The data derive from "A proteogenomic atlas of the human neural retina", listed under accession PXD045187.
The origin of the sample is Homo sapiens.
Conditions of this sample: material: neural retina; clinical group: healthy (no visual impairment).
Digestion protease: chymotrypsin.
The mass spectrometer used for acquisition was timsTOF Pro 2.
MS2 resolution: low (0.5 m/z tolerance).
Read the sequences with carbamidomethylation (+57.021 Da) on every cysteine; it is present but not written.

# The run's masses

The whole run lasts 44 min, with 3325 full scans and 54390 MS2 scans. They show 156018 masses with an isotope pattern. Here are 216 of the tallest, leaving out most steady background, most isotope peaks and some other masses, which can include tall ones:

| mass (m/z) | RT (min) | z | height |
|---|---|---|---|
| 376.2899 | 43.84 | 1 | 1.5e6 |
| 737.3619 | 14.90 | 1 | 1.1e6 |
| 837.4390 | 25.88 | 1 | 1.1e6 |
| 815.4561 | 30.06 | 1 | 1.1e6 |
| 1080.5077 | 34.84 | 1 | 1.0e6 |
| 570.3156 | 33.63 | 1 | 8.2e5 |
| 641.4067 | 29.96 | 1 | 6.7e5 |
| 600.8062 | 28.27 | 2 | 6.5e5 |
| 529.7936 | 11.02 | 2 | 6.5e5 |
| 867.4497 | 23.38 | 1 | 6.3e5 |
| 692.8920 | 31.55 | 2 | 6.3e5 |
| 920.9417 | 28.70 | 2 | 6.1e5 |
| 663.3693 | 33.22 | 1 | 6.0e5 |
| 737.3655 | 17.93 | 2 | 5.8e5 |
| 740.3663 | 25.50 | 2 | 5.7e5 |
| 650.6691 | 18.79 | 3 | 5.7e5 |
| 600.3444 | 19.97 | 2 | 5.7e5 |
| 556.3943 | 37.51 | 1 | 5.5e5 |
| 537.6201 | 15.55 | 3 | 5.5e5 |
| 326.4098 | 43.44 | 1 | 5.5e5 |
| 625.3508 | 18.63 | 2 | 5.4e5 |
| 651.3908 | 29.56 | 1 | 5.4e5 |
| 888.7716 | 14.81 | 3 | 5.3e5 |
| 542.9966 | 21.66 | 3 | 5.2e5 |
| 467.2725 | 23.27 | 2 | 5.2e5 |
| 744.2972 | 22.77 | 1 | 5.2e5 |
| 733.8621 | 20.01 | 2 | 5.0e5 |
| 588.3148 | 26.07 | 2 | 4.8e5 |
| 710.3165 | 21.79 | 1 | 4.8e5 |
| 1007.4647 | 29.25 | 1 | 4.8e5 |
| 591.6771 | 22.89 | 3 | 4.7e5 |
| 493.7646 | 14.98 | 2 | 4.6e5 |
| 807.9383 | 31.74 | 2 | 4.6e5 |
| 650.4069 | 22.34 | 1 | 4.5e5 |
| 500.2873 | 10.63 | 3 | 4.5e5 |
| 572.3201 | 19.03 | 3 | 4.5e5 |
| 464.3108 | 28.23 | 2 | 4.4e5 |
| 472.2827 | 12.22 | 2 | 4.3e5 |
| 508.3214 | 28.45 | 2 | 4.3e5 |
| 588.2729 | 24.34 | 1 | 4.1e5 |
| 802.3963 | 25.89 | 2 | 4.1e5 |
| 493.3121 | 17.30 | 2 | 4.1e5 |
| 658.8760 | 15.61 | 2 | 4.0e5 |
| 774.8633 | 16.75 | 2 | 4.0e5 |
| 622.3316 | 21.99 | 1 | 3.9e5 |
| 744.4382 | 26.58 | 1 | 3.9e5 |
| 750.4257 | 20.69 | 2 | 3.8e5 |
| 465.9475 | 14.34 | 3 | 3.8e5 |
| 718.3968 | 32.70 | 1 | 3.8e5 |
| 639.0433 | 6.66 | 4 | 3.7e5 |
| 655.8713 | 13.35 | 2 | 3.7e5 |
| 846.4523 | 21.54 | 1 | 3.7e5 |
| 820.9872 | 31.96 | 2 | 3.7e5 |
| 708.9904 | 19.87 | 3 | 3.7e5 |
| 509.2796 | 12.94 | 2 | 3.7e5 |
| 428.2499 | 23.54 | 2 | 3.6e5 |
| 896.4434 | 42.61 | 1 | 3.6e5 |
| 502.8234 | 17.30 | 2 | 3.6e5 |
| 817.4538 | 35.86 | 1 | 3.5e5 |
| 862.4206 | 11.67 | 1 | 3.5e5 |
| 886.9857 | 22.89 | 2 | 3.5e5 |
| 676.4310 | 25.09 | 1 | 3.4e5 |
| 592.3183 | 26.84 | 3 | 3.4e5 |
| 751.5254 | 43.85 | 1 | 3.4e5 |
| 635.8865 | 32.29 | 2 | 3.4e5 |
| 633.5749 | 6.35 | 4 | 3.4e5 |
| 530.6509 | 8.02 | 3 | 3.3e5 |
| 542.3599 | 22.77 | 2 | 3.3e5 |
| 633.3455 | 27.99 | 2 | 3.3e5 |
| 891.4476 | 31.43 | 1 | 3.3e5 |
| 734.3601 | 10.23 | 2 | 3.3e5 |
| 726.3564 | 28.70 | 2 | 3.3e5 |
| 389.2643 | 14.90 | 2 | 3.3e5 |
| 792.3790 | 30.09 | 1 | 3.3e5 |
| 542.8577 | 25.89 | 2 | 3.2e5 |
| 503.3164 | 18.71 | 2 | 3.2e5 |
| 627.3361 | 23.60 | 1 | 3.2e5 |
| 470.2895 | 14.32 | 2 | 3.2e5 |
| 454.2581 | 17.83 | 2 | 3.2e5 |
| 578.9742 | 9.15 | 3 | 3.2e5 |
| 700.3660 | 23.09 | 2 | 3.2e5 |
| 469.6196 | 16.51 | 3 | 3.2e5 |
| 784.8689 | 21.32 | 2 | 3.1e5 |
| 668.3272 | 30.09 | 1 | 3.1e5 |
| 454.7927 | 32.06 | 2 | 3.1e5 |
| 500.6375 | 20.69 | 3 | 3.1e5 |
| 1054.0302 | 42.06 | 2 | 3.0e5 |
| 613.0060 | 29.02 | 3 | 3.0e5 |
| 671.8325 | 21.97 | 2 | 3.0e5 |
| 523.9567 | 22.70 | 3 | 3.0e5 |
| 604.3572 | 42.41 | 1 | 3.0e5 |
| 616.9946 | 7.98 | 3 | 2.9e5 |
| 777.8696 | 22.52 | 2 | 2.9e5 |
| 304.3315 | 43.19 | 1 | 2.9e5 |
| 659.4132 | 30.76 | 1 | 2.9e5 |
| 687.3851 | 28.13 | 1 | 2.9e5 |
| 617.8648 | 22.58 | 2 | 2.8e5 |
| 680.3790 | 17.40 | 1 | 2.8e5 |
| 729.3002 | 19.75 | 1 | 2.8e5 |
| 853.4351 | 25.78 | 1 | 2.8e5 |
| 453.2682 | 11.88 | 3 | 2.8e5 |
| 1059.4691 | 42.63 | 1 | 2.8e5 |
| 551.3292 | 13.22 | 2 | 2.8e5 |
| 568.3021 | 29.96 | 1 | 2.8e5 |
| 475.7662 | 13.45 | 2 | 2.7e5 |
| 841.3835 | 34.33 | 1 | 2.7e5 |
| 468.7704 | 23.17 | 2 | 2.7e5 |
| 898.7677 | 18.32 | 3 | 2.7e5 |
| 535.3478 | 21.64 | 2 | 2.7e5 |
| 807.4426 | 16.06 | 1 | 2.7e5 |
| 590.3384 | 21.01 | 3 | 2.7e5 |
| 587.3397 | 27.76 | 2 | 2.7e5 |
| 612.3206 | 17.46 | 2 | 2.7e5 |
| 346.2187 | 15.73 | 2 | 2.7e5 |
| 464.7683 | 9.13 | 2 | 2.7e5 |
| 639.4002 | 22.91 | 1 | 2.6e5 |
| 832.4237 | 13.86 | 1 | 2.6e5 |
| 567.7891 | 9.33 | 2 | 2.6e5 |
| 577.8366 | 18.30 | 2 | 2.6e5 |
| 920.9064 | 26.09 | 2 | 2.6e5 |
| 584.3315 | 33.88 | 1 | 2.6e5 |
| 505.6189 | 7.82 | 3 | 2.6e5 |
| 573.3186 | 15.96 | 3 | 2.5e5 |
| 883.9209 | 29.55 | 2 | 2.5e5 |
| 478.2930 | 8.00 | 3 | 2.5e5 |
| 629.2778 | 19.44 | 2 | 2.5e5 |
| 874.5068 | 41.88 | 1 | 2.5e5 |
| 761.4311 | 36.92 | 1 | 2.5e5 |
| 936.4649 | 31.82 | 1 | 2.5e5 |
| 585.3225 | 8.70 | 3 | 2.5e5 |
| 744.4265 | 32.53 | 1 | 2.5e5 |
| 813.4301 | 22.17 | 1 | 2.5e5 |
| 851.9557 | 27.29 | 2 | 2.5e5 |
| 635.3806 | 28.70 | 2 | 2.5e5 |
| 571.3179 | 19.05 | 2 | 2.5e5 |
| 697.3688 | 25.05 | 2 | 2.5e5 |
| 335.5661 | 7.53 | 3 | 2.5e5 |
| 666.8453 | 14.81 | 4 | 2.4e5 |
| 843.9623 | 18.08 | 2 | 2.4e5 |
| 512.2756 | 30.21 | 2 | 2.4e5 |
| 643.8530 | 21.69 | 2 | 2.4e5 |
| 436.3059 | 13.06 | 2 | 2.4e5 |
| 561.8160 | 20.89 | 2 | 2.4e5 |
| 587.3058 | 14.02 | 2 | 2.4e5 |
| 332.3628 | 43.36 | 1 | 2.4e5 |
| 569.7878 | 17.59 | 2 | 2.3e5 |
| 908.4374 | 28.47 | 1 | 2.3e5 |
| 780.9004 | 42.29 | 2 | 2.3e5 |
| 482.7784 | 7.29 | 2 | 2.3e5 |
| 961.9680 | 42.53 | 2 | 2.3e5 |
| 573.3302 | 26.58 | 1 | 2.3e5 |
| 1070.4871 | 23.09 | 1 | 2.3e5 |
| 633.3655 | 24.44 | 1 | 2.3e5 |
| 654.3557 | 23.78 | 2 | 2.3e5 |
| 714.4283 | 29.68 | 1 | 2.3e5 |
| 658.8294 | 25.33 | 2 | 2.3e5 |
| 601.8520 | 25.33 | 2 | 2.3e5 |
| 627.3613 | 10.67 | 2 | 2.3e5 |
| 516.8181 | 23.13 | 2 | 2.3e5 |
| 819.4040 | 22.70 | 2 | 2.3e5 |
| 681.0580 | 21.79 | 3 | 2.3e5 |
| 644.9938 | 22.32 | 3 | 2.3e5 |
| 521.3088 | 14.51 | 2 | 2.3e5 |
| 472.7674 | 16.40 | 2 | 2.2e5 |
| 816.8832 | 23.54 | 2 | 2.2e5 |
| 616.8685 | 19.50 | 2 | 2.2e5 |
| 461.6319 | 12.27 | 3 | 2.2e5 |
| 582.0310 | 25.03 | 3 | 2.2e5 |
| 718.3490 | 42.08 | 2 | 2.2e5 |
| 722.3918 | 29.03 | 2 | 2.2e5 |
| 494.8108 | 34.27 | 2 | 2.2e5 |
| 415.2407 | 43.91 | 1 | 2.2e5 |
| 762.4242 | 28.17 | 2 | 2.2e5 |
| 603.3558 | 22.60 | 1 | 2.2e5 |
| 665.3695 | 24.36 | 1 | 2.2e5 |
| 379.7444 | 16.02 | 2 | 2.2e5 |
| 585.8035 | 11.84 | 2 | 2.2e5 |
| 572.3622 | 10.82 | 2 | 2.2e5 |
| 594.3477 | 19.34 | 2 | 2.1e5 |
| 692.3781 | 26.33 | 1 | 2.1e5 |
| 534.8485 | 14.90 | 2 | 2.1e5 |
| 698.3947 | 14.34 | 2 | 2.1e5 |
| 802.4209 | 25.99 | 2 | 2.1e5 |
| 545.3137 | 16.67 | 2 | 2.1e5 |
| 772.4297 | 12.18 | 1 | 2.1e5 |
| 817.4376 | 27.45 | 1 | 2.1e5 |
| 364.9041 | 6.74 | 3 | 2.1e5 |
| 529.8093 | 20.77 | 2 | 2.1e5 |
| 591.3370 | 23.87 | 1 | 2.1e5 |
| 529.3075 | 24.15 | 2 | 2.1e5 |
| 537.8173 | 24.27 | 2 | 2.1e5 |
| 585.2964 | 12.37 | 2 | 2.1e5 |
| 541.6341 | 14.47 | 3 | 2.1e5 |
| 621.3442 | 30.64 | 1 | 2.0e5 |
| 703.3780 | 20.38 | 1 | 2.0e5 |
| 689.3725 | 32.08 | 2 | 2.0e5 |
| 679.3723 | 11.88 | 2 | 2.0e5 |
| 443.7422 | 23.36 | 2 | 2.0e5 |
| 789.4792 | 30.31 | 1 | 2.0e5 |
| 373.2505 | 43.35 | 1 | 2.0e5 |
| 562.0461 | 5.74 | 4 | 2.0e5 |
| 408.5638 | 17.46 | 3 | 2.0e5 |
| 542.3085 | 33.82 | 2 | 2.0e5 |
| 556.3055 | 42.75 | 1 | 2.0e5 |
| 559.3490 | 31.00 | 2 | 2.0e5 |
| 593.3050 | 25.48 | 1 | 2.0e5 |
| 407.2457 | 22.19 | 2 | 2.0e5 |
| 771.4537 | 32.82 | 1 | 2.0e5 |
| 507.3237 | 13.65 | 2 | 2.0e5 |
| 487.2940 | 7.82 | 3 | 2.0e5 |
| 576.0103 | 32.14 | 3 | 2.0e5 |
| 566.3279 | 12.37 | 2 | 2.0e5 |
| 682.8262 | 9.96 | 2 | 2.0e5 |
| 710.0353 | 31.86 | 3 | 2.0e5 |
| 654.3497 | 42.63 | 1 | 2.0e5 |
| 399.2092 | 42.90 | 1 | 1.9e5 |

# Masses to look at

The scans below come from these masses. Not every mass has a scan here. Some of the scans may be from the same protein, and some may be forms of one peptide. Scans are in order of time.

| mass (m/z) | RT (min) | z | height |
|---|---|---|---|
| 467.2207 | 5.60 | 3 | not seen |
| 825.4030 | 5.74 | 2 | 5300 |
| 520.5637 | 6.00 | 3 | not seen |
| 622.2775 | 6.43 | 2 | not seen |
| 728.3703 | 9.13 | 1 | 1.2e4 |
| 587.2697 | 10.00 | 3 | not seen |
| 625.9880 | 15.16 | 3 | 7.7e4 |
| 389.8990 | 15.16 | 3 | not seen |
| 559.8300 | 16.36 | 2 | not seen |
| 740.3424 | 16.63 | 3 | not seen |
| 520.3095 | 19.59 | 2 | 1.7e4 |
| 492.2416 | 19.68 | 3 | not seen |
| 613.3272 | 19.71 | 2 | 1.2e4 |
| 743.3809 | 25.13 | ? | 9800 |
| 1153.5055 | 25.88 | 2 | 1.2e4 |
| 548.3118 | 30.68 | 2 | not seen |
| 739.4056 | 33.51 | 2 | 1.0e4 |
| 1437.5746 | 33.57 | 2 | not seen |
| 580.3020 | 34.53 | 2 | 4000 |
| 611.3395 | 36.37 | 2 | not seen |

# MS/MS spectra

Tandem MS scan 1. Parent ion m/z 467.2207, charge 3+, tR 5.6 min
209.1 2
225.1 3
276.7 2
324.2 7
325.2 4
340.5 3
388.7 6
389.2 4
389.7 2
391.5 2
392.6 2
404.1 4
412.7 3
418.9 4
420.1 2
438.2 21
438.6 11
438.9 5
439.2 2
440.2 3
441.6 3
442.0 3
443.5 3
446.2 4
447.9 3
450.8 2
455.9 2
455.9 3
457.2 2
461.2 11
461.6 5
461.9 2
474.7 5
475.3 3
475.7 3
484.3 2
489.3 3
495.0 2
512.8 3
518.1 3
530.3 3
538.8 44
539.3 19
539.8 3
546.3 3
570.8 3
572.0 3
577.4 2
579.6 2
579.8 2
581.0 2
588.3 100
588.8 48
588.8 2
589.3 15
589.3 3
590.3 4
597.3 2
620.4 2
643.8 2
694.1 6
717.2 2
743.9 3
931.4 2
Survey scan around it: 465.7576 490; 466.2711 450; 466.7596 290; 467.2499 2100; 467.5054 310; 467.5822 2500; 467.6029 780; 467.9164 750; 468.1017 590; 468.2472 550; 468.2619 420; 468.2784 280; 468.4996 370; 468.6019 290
Fragment ions:
489.3 y4+
620.4 y5+
538.8 y9++
588.3 y10++
438.6 y11+++
225.1 b2+
324.2 b3+
461.2 precursor-H2O+++
Best hit: SHVQGDRMEGQR (confident, 99%)

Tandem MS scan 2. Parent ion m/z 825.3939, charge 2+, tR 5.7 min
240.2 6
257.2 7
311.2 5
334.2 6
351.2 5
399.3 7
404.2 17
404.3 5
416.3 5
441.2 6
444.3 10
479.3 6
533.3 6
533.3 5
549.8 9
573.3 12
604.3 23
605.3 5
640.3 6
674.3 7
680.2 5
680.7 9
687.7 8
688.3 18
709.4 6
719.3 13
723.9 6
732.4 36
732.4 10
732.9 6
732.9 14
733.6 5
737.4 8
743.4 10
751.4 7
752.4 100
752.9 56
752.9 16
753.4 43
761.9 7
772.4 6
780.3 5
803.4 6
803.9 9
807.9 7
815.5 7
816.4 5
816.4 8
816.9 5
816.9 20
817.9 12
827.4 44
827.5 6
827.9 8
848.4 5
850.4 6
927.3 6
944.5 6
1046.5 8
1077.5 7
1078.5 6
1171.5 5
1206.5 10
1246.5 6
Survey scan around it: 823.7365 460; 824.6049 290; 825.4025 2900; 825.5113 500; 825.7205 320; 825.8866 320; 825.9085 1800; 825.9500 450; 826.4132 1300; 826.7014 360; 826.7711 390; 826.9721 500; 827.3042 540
Fragment ions:
404.2 y3+
533.3 y4+
604.3 y5+
719.3 y6+
848.4 y7+
1077.5 y9+
1206.5 y10+
732.4 y12++
444.3 b4+
573.3 b5+
674.3 b6+
1046.5 b9+
1246.5 b11+
688.3 b12++
752.4 b13++
257.2 y2-H2O+
416.3 a4+
816.4 precursor-H2O++
605.3 y5+ isotope
1078.5 y9+ isotope
Best hit: SVKEETKEDAEEKQ (confident, 99%)

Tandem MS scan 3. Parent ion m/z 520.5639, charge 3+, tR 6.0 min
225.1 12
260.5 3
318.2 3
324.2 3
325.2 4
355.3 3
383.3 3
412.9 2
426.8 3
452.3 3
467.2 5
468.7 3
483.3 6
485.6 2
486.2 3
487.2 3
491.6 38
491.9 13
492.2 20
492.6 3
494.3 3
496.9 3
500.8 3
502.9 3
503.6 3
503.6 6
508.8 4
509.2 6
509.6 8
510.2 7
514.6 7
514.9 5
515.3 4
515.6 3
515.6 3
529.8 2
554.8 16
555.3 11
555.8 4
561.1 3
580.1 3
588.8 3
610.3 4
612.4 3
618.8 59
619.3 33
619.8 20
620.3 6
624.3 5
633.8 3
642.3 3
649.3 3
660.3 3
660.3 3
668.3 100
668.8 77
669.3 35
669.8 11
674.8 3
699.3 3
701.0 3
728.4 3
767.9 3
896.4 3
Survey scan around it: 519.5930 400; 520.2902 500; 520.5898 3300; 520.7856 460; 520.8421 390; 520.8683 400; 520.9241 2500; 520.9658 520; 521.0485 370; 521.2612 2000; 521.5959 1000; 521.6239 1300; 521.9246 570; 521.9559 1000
Compared with scan 1, the neutral mass is about 160.03 Da heavier. Shared peaks include scan 1's b2+ and b3+. Shifted by that mass, divided by the ion's charge: scan 1's y4+ to 649.3 (y5+ here), y9++ to 618.8 (y10++ here), y10++ to 668.3 (y11++ here), y11+++ to 491.6 (y12+++ here).
Fragment ions:
649.3 y5+
554.8 y9++
618.8 y10++
668.3 y11++
491.6 y12+++
225.1 b2+
324.2 b3+
452.3 b4+
509.2 b5+
624.3 b6+
492.2 b5-NH3+
Best hit: SHVQGDRMEGQRC (confident, 99%)

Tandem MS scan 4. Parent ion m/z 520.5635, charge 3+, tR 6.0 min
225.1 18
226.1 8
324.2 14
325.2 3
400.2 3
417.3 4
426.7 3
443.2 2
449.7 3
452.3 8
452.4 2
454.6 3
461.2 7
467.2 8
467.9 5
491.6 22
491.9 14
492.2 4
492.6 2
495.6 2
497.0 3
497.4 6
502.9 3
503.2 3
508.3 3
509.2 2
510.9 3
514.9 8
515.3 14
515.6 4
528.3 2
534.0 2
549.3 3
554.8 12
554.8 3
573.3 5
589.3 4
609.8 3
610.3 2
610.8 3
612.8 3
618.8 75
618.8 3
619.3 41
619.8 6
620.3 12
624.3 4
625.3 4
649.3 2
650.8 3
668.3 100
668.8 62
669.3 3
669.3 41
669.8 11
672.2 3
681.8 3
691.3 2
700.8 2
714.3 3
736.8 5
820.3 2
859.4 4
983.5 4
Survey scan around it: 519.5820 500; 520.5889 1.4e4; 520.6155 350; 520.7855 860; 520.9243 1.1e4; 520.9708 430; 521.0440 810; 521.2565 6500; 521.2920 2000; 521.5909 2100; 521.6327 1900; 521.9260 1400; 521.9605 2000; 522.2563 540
The same precursor as scan 3 and at about the same time. Shared peaks include that scan's b3+, b4+, b6+, y5+, y9++, y10++, y11++ and y12+++.
Fragment ions:
649.3 y5+
554.8 y9++
618.8 y10++
668.3 y11++
736.8 y12++
491.6 y12+++
225.1 b2+
324.2 b3+
452.3 b4+
624.3 b6+
549.3 b10++
514.9 precursor-H2O+++
Best hit: SHVQGDRMEGQRC (confident, 99%)

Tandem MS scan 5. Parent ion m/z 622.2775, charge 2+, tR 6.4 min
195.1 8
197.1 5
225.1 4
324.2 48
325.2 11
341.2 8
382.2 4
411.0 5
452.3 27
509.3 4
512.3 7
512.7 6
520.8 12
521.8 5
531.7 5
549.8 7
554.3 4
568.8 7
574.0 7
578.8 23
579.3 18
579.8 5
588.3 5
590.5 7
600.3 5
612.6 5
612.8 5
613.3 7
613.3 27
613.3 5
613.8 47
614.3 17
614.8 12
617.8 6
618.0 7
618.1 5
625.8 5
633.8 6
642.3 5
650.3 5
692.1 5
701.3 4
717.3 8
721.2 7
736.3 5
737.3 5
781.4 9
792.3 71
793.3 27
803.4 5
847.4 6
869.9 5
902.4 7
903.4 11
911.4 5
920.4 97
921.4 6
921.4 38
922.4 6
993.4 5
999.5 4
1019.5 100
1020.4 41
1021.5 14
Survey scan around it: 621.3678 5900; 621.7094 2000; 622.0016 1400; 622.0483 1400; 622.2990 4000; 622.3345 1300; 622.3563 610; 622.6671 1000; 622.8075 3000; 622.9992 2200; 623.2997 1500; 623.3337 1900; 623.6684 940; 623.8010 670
Compared with scan 4, this peptide measures about 316.13 Da lighter. Shared peaks include scan 4's b2+, b3+ and b4+. Shifted by that mass, divided by the ion's charge: scan 4's y12++ to 578.8 (y10++ here).
Fragment ions:
792.3 y7+
920.4 y8+
1019.5 y9+
578.8 y10++
225.1 b2+
324.2 b3+
452.3 b4+
509.3 b5+
911.4 b8+
520.8 b9++
717.3 y6-H2O+
902.4 y8-H2O+
903.4 y8-NH3+
197.1 a2+
613.3 precursor-H2O++
793.3 y7+ isotope
921.4 y8+ isotope
1020.4 y9+ isotope
Best hit: SHVQGDRMEGQ (confident, 99%)

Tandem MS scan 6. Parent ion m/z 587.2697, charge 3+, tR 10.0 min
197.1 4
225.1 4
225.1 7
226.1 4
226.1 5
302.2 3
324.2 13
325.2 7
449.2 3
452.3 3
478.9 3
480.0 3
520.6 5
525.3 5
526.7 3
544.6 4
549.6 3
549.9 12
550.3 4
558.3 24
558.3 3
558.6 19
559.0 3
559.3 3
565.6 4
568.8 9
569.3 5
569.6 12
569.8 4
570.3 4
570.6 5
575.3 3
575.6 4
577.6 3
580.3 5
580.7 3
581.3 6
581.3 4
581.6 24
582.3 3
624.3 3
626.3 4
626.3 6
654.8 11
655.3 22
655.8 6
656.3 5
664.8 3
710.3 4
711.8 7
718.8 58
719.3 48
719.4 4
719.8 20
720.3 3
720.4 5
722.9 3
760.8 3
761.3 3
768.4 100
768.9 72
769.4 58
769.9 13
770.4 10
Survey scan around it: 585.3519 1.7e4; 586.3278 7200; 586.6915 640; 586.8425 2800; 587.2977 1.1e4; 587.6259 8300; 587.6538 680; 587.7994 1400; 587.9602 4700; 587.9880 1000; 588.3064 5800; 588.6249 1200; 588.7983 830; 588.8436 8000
Against scan 3, the neutral mass is about 200.12 Da heavier. Shared peaks include scan 3's b2+, b3+, b4+ and b6+. Shifted by that mass, divided by the ion's charge: that scan's y9++ to 654.8 (y11++ here), y10++ to 718.8 (y12++ here), y11++ to 768.4 (y13++ here), y12+++ to 558.3 (y14+++ here).
Fragment ions:
568.8 y9++
654.8 y11++
718.8 y12++
768.4 y13++
558.3 y14+++
225.1 b2+
324.2 b3+
452.3 b4+
624.3 b6+
197.1 a2+
581.6 precursor-H2O+++
Best hit: SHVQGDRMEGQRCSL (confident, 99%)

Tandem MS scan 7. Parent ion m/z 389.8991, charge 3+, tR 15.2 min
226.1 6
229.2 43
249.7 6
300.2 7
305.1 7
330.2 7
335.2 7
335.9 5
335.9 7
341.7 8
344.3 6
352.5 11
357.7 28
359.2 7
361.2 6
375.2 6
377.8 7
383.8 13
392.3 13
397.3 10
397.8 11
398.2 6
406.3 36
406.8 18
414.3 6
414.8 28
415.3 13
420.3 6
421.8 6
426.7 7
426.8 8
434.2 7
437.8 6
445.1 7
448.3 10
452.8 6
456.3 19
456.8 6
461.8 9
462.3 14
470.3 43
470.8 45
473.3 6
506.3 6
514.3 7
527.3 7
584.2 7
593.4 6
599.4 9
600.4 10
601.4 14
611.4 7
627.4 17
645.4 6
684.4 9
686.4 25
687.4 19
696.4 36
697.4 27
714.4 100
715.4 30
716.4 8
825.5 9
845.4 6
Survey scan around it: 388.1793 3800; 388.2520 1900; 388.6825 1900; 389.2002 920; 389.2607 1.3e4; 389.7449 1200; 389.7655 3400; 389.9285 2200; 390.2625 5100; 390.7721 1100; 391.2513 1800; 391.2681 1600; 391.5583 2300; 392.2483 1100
Fragment ions:
229.2 y2+
514.3 b5+
627.4 b6+
714.4 b7+
357.7 b7++
406.3 b8++
470.3 b9++
696.4 b7-H2O+
397.3 b8-H2O++
715.4 b7+ isotope
Best hit: KRAGTLSPQPL (confident, 99%)

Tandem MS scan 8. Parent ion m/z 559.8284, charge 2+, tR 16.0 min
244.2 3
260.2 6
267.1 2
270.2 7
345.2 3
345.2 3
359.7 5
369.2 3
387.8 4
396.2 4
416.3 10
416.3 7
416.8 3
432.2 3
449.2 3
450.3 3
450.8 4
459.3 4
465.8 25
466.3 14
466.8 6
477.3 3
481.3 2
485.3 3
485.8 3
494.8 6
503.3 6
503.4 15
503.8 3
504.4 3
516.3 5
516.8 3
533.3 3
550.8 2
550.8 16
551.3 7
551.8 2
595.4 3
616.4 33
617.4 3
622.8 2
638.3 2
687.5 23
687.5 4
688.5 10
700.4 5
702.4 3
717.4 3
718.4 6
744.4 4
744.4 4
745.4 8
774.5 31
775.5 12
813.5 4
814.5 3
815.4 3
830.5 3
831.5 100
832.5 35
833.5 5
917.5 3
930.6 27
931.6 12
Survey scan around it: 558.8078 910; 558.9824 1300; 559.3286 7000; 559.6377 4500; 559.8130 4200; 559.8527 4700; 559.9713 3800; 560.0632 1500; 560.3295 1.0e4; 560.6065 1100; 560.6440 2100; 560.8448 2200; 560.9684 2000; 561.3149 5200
Fragment ions:
416.3 y3+
503.4 y4+
616.4 y5+
687.5 y6+
774.5 y7+
831.5 y8+
930.6 y9+
465.8 y9++
345.2 b4+
432.2 b5+
813.5 y8-H2O+
270.2 b3-H2O+
550.8 precursor-H2O++
617.4 y5+ isotope
775.5 y7+ isotope
832.5 y8+ isotope
931.6 y9+ isotope
Best hit: STVGSAISRKL (confident, 99%)

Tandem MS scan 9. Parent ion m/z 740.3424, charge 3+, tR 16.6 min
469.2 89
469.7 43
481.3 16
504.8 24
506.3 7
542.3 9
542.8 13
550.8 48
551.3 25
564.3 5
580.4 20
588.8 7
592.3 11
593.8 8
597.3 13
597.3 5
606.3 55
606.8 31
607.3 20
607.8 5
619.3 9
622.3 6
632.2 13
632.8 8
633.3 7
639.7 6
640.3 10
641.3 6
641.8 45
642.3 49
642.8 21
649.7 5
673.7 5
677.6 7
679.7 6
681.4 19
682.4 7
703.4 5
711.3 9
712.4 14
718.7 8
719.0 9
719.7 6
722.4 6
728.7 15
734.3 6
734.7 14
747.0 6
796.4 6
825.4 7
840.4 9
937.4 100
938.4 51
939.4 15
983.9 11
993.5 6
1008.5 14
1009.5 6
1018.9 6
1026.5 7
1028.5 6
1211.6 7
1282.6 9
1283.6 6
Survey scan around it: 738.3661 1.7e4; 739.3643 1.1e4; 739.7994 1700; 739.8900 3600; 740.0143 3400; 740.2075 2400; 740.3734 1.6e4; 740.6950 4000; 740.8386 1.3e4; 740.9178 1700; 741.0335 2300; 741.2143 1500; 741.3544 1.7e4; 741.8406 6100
Fragment ions:
640.3 y6+
711.3 y7+
840.4 y8+
937.4 y9+
469.2 y9++
1008.5 y10+
504.8 y10++
712.4 y14++
481.3 b4+
580.4 b5+
681.4 b6+
796.4 b7+
1026.5 b9+
542.3 b10++
1211.6 b11+
606.3 b11++
1282.6 b12+
641.8 b12++
622.3 y6-H2O+
632.8 b12-H2O++
597.3 y12++ or b11-H2O++
734.7 precursor-H2O+++
682.4 b6+ isotope
938.4 y9+ isotope
1283.6 b12+ isotope
Best hit: RPQVVTDDDGQAPEAKDGSSF (confident, 99%)

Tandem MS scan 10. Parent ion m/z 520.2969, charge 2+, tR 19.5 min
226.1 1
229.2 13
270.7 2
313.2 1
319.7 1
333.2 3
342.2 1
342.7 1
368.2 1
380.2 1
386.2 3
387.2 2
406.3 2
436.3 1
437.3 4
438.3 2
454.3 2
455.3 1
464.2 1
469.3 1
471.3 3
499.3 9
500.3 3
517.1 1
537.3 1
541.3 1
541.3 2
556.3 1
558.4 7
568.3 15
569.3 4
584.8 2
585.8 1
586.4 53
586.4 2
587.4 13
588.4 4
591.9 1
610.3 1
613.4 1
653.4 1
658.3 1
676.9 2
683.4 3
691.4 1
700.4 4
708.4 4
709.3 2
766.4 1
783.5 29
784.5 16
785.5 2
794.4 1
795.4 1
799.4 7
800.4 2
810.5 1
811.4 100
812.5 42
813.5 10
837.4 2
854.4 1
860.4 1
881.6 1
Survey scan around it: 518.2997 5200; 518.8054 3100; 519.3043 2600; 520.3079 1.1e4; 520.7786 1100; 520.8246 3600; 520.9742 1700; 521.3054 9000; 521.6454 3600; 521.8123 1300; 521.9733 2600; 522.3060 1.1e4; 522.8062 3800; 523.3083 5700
Compared with scan 7, this peptide measures about 128.10 Da lighter. The peaks in common include scan 7's y2+. Moved by the same mass, divided by the ion's charge: scan 7's b5+ to 386.2 (b4+ here), b6+ to 499.3 (b5+ here), b7+ to 586.4 (b6+ here), b9++ to 406.3 (b8++ here).
Fragment ions:
229.2 y2+
454.3 y4+
812.5 y8+
386.2 b4+
499.3 b5+
586.4 b6+
683.4 b7+
811.4 b8+
406.3 b8++
437.3 y4-NH3+
568.3 b6-H2O+
471.3 a5+
558.4 a6+
783.5 a8+
500.3 b5+ isotope
813.5 y8+ isotope
Best hit: RAGTLSPQPL (confident, 99%)

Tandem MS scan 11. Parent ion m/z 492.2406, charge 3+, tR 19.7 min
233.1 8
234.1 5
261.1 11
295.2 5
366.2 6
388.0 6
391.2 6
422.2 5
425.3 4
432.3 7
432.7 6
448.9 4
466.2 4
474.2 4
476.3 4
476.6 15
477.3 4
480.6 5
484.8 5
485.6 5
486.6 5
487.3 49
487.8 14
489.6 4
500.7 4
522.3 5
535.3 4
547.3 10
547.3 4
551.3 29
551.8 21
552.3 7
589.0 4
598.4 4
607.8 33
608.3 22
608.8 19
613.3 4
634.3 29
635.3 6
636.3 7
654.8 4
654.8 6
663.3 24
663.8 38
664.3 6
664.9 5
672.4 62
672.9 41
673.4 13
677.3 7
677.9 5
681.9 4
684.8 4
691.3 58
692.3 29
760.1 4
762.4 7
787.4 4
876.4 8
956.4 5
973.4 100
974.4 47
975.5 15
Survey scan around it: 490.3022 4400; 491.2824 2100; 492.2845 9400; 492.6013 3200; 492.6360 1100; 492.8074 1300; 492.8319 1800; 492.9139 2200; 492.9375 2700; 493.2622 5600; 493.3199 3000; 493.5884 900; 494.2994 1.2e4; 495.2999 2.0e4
Fragment ions:
432.3 y3+
547.3 y4+
634.3 y5+
691.3 y6+
762.4 y7+
876.4 y8+
973.4 y9+
487.3 y9++
551.3 y10++
607.8 y11++
672.4 y12++
261.1 b2+
522.3 b10++
663.3 y12-H2O++
233.1 a2+
635.3 y5+ isotope
692.3 y6+ isotope
974.4 y9+ isotope
Best hit: MELKPNAGSDRAW (confident, 99%)

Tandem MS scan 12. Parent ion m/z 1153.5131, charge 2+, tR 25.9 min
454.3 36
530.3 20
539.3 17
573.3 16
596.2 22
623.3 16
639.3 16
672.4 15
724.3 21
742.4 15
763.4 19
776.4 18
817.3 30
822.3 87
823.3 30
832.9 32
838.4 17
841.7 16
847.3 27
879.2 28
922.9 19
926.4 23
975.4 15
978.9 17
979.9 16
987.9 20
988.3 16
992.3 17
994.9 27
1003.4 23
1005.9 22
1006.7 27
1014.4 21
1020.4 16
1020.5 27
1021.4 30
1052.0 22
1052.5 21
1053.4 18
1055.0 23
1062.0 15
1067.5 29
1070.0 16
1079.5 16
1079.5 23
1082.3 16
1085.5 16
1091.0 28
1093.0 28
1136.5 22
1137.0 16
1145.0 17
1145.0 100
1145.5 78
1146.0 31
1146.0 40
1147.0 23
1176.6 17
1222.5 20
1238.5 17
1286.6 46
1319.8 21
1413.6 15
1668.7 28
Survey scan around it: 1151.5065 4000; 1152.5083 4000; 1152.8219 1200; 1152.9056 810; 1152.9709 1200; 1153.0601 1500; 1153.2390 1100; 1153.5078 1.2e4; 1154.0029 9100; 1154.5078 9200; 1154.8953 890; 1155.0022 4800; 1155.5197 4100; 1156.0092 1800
Fragment ions:
596.2 y5+
822.3 y7+
1020.5 y9+
1222.5 y11+
539.3 b6+
1286.6 b13+
623.3 b7-NH3+
724.3 b8-NH3+
1067.5 b11-NH3+
1145.0 precursor-H2O++
1145.5 precursor-NH3++
823.3 y7+ isotope
Best hit: QAGPGQTTKSQSDPTPEMDSLM (fairly confident, 90%)

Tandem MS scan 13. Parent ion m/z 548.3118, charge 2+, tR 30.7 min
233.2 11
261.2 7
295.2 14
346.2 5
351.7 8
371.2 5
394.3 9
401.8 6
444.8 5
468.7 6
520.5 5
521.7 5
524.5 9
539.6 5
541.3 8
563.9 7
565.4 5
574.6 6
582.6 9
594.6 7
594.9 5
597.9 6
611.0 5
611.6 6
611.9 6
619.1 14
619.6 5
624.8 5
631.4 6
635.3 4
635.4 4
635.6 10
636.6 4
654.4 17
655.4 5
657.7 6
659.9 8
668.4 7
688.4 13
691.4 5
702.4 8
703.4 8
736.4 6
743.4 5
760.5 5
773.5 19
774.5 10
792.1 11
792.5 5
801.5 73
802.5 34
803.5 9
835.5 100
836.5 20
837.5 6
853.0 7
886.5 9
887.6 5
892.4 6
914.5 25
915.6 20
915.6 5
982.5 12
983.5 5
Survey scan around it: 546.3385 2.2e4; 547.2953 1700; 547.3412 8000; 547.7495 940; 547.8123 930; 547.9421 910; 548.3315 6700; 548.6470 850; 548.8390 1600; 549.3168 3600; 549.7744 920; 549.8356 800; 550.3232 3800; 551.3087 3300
Fragment ions:
295.2 y2+
394.3 y3+
736.4 y6+
835.5 y7+
982.5 y8+
261.2 b2+
631.4 b5+
702.4 b6+
801.5 b7+
914.5 b8+
233.2 a2+
773.5 a7+
886.5 a8+
802.5 b7+ isotope
836.5 y7+ isotope
983.5 y8+ isotope
Best hit: LFVDRAVIY (confident, 99%)

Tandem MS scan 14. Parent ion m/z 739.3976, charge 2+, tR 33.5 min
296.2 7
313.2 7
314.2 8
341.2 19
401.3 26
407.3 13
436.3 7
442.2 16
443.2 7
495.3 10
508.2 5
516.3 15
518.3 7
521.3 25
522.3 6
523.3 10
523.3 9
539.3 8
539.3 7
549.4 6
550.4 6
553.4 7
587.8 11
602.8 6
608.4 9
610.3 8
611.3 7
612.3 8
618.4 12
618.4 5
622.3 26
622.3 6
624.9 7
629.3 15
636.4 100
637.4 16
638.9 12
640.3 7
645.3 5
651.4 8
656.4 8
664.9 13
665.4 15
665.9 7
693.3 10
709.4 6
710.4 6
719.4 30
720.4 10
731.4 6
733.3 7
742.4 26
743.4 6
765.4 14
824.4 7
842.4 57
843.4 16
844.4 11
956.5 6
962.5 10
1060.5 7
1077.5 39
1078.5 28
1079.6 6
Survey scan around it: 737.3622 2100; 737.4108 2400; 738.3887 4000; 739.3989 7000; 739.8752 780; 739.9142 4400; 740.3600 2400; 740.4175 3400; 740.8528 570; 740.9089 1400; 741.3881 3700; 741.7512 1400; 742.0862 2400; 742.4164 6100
Fragment ions:
401.3 y4+
516.3 y5+
842.4 y8+
313.2 b3+
523.3 b5+
636.4 b6+
962.5 b9+
1077.5 b10+
824.4 y8-H2O+
296.2 b3-NH3+
618.4 b6-H2O+
719.4 b7-H2O+
1060.5 b10-NH3+
495.3 a5+
608.4 a6+
709.4 a7+
637.4 b6+ isotope
843.4 y8+ isotope
1078.5 b10+ isotope
Best hit: SPQPLLTPQDPTAL (fairly confident, 90%)

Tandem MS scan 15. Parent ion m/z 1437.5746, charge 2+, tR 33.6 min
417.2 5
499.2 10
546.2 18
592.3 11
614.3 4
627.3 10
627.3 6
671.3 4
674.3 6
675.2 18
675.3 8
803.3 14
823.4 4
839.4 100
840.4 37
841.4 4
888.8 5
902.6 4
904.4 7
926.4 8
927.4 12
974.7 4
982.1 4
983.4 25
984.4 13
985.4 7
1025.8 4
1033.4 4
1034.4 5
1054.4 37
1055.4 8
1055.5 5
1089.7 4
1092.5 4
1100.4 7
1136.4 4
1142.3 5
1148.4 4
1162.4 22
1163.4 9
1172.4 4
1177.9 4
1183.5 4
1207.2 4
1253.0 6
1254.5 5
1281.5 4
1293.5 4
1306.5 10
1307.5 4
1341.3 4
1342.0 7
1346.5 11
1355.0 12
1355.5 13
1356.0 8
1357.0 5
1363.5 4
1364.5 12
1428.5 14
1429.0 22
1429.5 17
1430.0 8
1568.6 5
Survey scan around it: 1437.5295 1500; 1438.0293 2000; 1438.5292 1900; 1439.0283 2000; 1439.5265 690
Fragment ions:
499.2 y4+
627.3 y5+
839.4 y7+
926.4 y8+
983.4 y9+
1054.4 y10+
1183.5 y11+
1254.5 y12+
1568.6 y15+
1100.4 y21++
1293.5 y24++
417.2 b3+
546.2 b4+
675.2 b5+
803.3 b6+
904.4 b7+
1033.4 b8+
1162.4 b9+
1306.5 b11+
1363.5 b12+
1355.5 b25++
1346.5 b12-NH3+
1428.5 precursor-H2O++
1429.5 precursor-NH3++
840.4 y7+ isotope
984.4 y9+ isotope
1055.4 y10+ isotope
1163.4 b9+ isotope
1307.5 b11+ isotope
Best hit: (+42.01)-MDQEEKTEEGSGPCAEAGSPDQEGFF (confident, 99%)

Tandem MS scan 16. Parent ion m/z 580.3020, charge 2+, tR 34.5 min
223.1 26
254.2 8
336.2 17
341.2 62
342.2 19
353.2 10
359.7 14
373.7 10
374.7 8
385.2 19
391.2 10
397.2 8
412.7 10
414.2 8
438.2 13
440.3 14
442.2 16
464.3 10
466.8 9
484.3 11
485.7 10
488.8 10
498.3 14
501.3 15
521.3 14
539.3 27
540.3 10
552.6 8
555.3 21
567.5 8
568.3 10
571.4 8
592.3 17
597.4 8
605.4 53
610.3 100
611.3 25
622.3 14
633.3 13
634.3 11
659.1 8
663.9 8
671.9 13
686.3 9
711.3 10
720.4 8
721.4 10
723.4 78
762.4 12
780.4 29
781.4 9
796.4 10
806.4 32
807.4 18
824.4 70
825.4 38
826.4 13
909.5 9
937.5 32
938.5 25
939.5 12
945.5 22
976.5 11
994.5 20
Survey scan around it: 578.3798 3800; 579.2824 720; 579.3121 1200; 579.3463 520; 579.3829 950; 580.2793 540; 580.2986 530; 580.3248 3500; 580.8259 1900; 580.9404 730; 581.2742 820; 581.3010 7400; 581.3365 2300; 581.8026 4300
Fragment ions:
223.1 y2+
336.2 y3+
605.4 y6+
720.4 y7+
945.5 y9+
440.3 b4+
555.3 b5+
824.4 b8+
937.5 b9+
994.5 b10+
806.4 b8-H2O+
976.5 b10-H2O+
571.4 precursor-H2O++
825.4 b8+ isotope
Best hit: LTPQDPTALGF (confident, 99%)

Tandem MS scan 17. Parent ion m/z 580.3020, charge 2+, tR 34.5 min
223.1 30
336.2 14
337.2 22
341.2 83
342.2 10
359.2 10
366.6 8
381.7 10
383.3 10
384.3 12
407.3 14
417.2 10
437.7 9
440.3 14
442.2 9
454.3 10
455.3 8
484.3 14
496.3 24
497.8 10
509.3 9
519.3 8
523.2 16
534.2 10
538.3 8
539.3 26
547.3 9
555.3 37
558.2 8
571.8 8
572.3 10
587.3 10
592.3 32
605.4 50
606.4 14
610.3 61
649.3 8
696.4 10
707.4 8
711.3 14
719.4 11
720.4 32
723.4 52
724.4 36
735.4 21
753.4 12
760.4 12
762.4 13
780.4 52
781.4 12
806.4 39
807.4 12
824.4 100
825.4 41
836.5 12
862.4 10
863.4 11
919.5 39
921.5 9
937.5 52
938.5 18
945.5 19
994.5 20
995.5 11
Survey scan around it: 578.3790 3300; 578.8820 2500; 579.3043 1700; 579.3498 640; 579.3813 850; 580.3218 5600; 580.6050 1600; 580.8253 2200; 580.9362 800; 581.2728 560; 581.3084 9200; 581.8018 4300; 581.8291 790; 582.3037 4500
The same precursor as scan 16 and at about the same time. Shared peaks include that scan's b8+, b9+, b10+, y2+, y3+, y6+, y7+ and y9+.
Fragment ions:
223.1 y2+
336.2 y3+
407.3 y4+
605.4 y6+
720.4 y7+
945.5 y9+
440.3 b4+
555.3 b5+
753.4 b7+
824.4 b8+
937.5 b9+
994.5 b10+
587.3 y6-H2O+
538.3 b5-NH3+
735.4 b7-H2O+
806.4 b8-H2O+
919.5 b9-H2O+
606.4 y6+ isotope
825.4 b8+ isotope
938.5 b9+ isotope
995.5 b10+ isotope
Best hit: LTPQDPTALGF (confident, 99%)

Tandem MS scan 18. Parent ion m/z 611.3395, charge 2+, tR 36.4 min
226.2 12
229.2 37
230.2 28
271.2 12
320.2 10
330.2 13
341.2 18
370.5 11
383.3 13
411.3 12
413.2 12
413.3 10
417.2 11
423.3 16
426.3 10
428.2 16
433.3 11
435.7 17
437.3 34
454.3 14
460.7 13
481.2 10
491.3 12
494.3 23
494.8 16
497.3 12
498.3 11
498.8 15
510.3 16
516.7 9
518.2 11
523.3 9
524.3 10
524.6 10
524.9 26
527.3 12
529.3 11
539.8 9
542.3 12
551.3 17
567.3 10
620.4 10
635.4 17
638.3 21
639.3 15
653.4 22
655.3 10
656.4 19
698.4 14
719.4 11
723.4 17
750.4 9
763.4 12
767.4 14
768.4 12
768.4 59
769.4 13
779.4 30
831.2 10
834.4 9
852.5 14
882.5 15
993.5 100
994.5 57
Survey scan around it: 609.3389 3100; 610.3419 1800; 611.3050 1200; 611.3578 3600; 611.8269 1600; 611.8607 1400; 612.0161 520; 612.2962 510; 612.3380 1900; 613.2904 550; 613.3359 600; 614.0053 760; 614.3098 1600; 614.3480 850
Fragment ions:
229.2 y2+
454.3 y4+
779.4 y7+
653.4 b6+
768.4 b7+
993.5 b9+
437.3 y4-NH3+
551.3 y5-H2O+
635.4 b6-H2O+
750.4 b7-H2O+
769.4 b7+ isotope
994.5 b9+ isotope
Best hit: LLESPIDPQPL (fairly confident, 90%)

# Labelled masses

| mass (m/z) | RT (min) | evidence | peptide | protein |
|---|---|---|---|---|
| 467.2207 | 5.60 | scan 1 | SHVQGDRMEGQR | PCP2 |
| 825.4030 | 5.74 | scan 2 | SVKEETKEDAEEKQ | RANBP1 |
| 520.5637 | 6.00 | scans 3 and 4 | SHVQGDRMEGQRC | PCP2 |
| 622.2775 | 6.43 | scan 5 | SHVQGDRMEGQ | PCP2 |
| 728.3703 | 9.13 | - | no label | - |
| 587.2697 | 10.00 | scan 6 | SHVQGDRMEGQRCSL | PCP2 |
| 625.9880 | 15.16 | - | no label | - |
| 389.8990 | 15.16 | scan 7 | KRAGTLSPQPL | PCP2 |
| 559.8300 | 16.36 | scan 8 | STVGSAISRKL | TPD52L2 |
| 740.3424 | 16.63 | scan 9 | RPQVVTDDDGQAPEAKDGSSF | APMAP |
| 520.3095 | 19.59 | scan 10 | RAGTLSPQPL | PCP2 |
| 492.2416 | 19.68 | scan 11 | MELKPNAGSDRAW | RANBP1 |
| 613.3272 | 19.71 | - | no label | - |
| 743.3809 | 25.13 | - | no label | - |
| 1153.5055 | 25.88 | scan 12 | QAGPGQTTKSQSDPTPEMDSLM | PCP2 |
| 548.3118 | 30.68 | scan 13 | LFVDRAVIY | MYH10 |
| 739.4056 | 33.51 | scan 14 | SPQPLLTPQDPTAL | PCP2 |
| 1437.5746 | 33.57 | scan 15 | (+42.01)-MDQEEKTEEGSGPCAEAGSPDQEGFF | PCP2 |
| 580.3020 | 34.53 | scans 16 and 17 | LTPQDPTALGF | PCP2 |
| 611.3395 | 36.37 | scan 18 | LLESPIDPQPL | APMAP |

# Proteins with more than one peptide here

- Scans 1, 3, 4, 5, 6, 7, 10, 12, 14, 15, 16 and 17: 10 peptides of Purkinje cell protein 2 homolog (PCP2, Q8IVA1). These scans cover residues 2-27, 31-67 and 102-123 of its 136 residues.
- Scans 2 and 11: 2 peptides of Ran-specific GTPase-activating protein (RANBP1, P43487). These scans cover residues 108-120 and 188-201 of its 201 residues.
- Scans 9 and 18: 2 peptides of Adipocyte plasma membrane-associated protein (APMAP, Q9HDC9). These scans cover residues 14-34 and 60-70 of its 416 residues.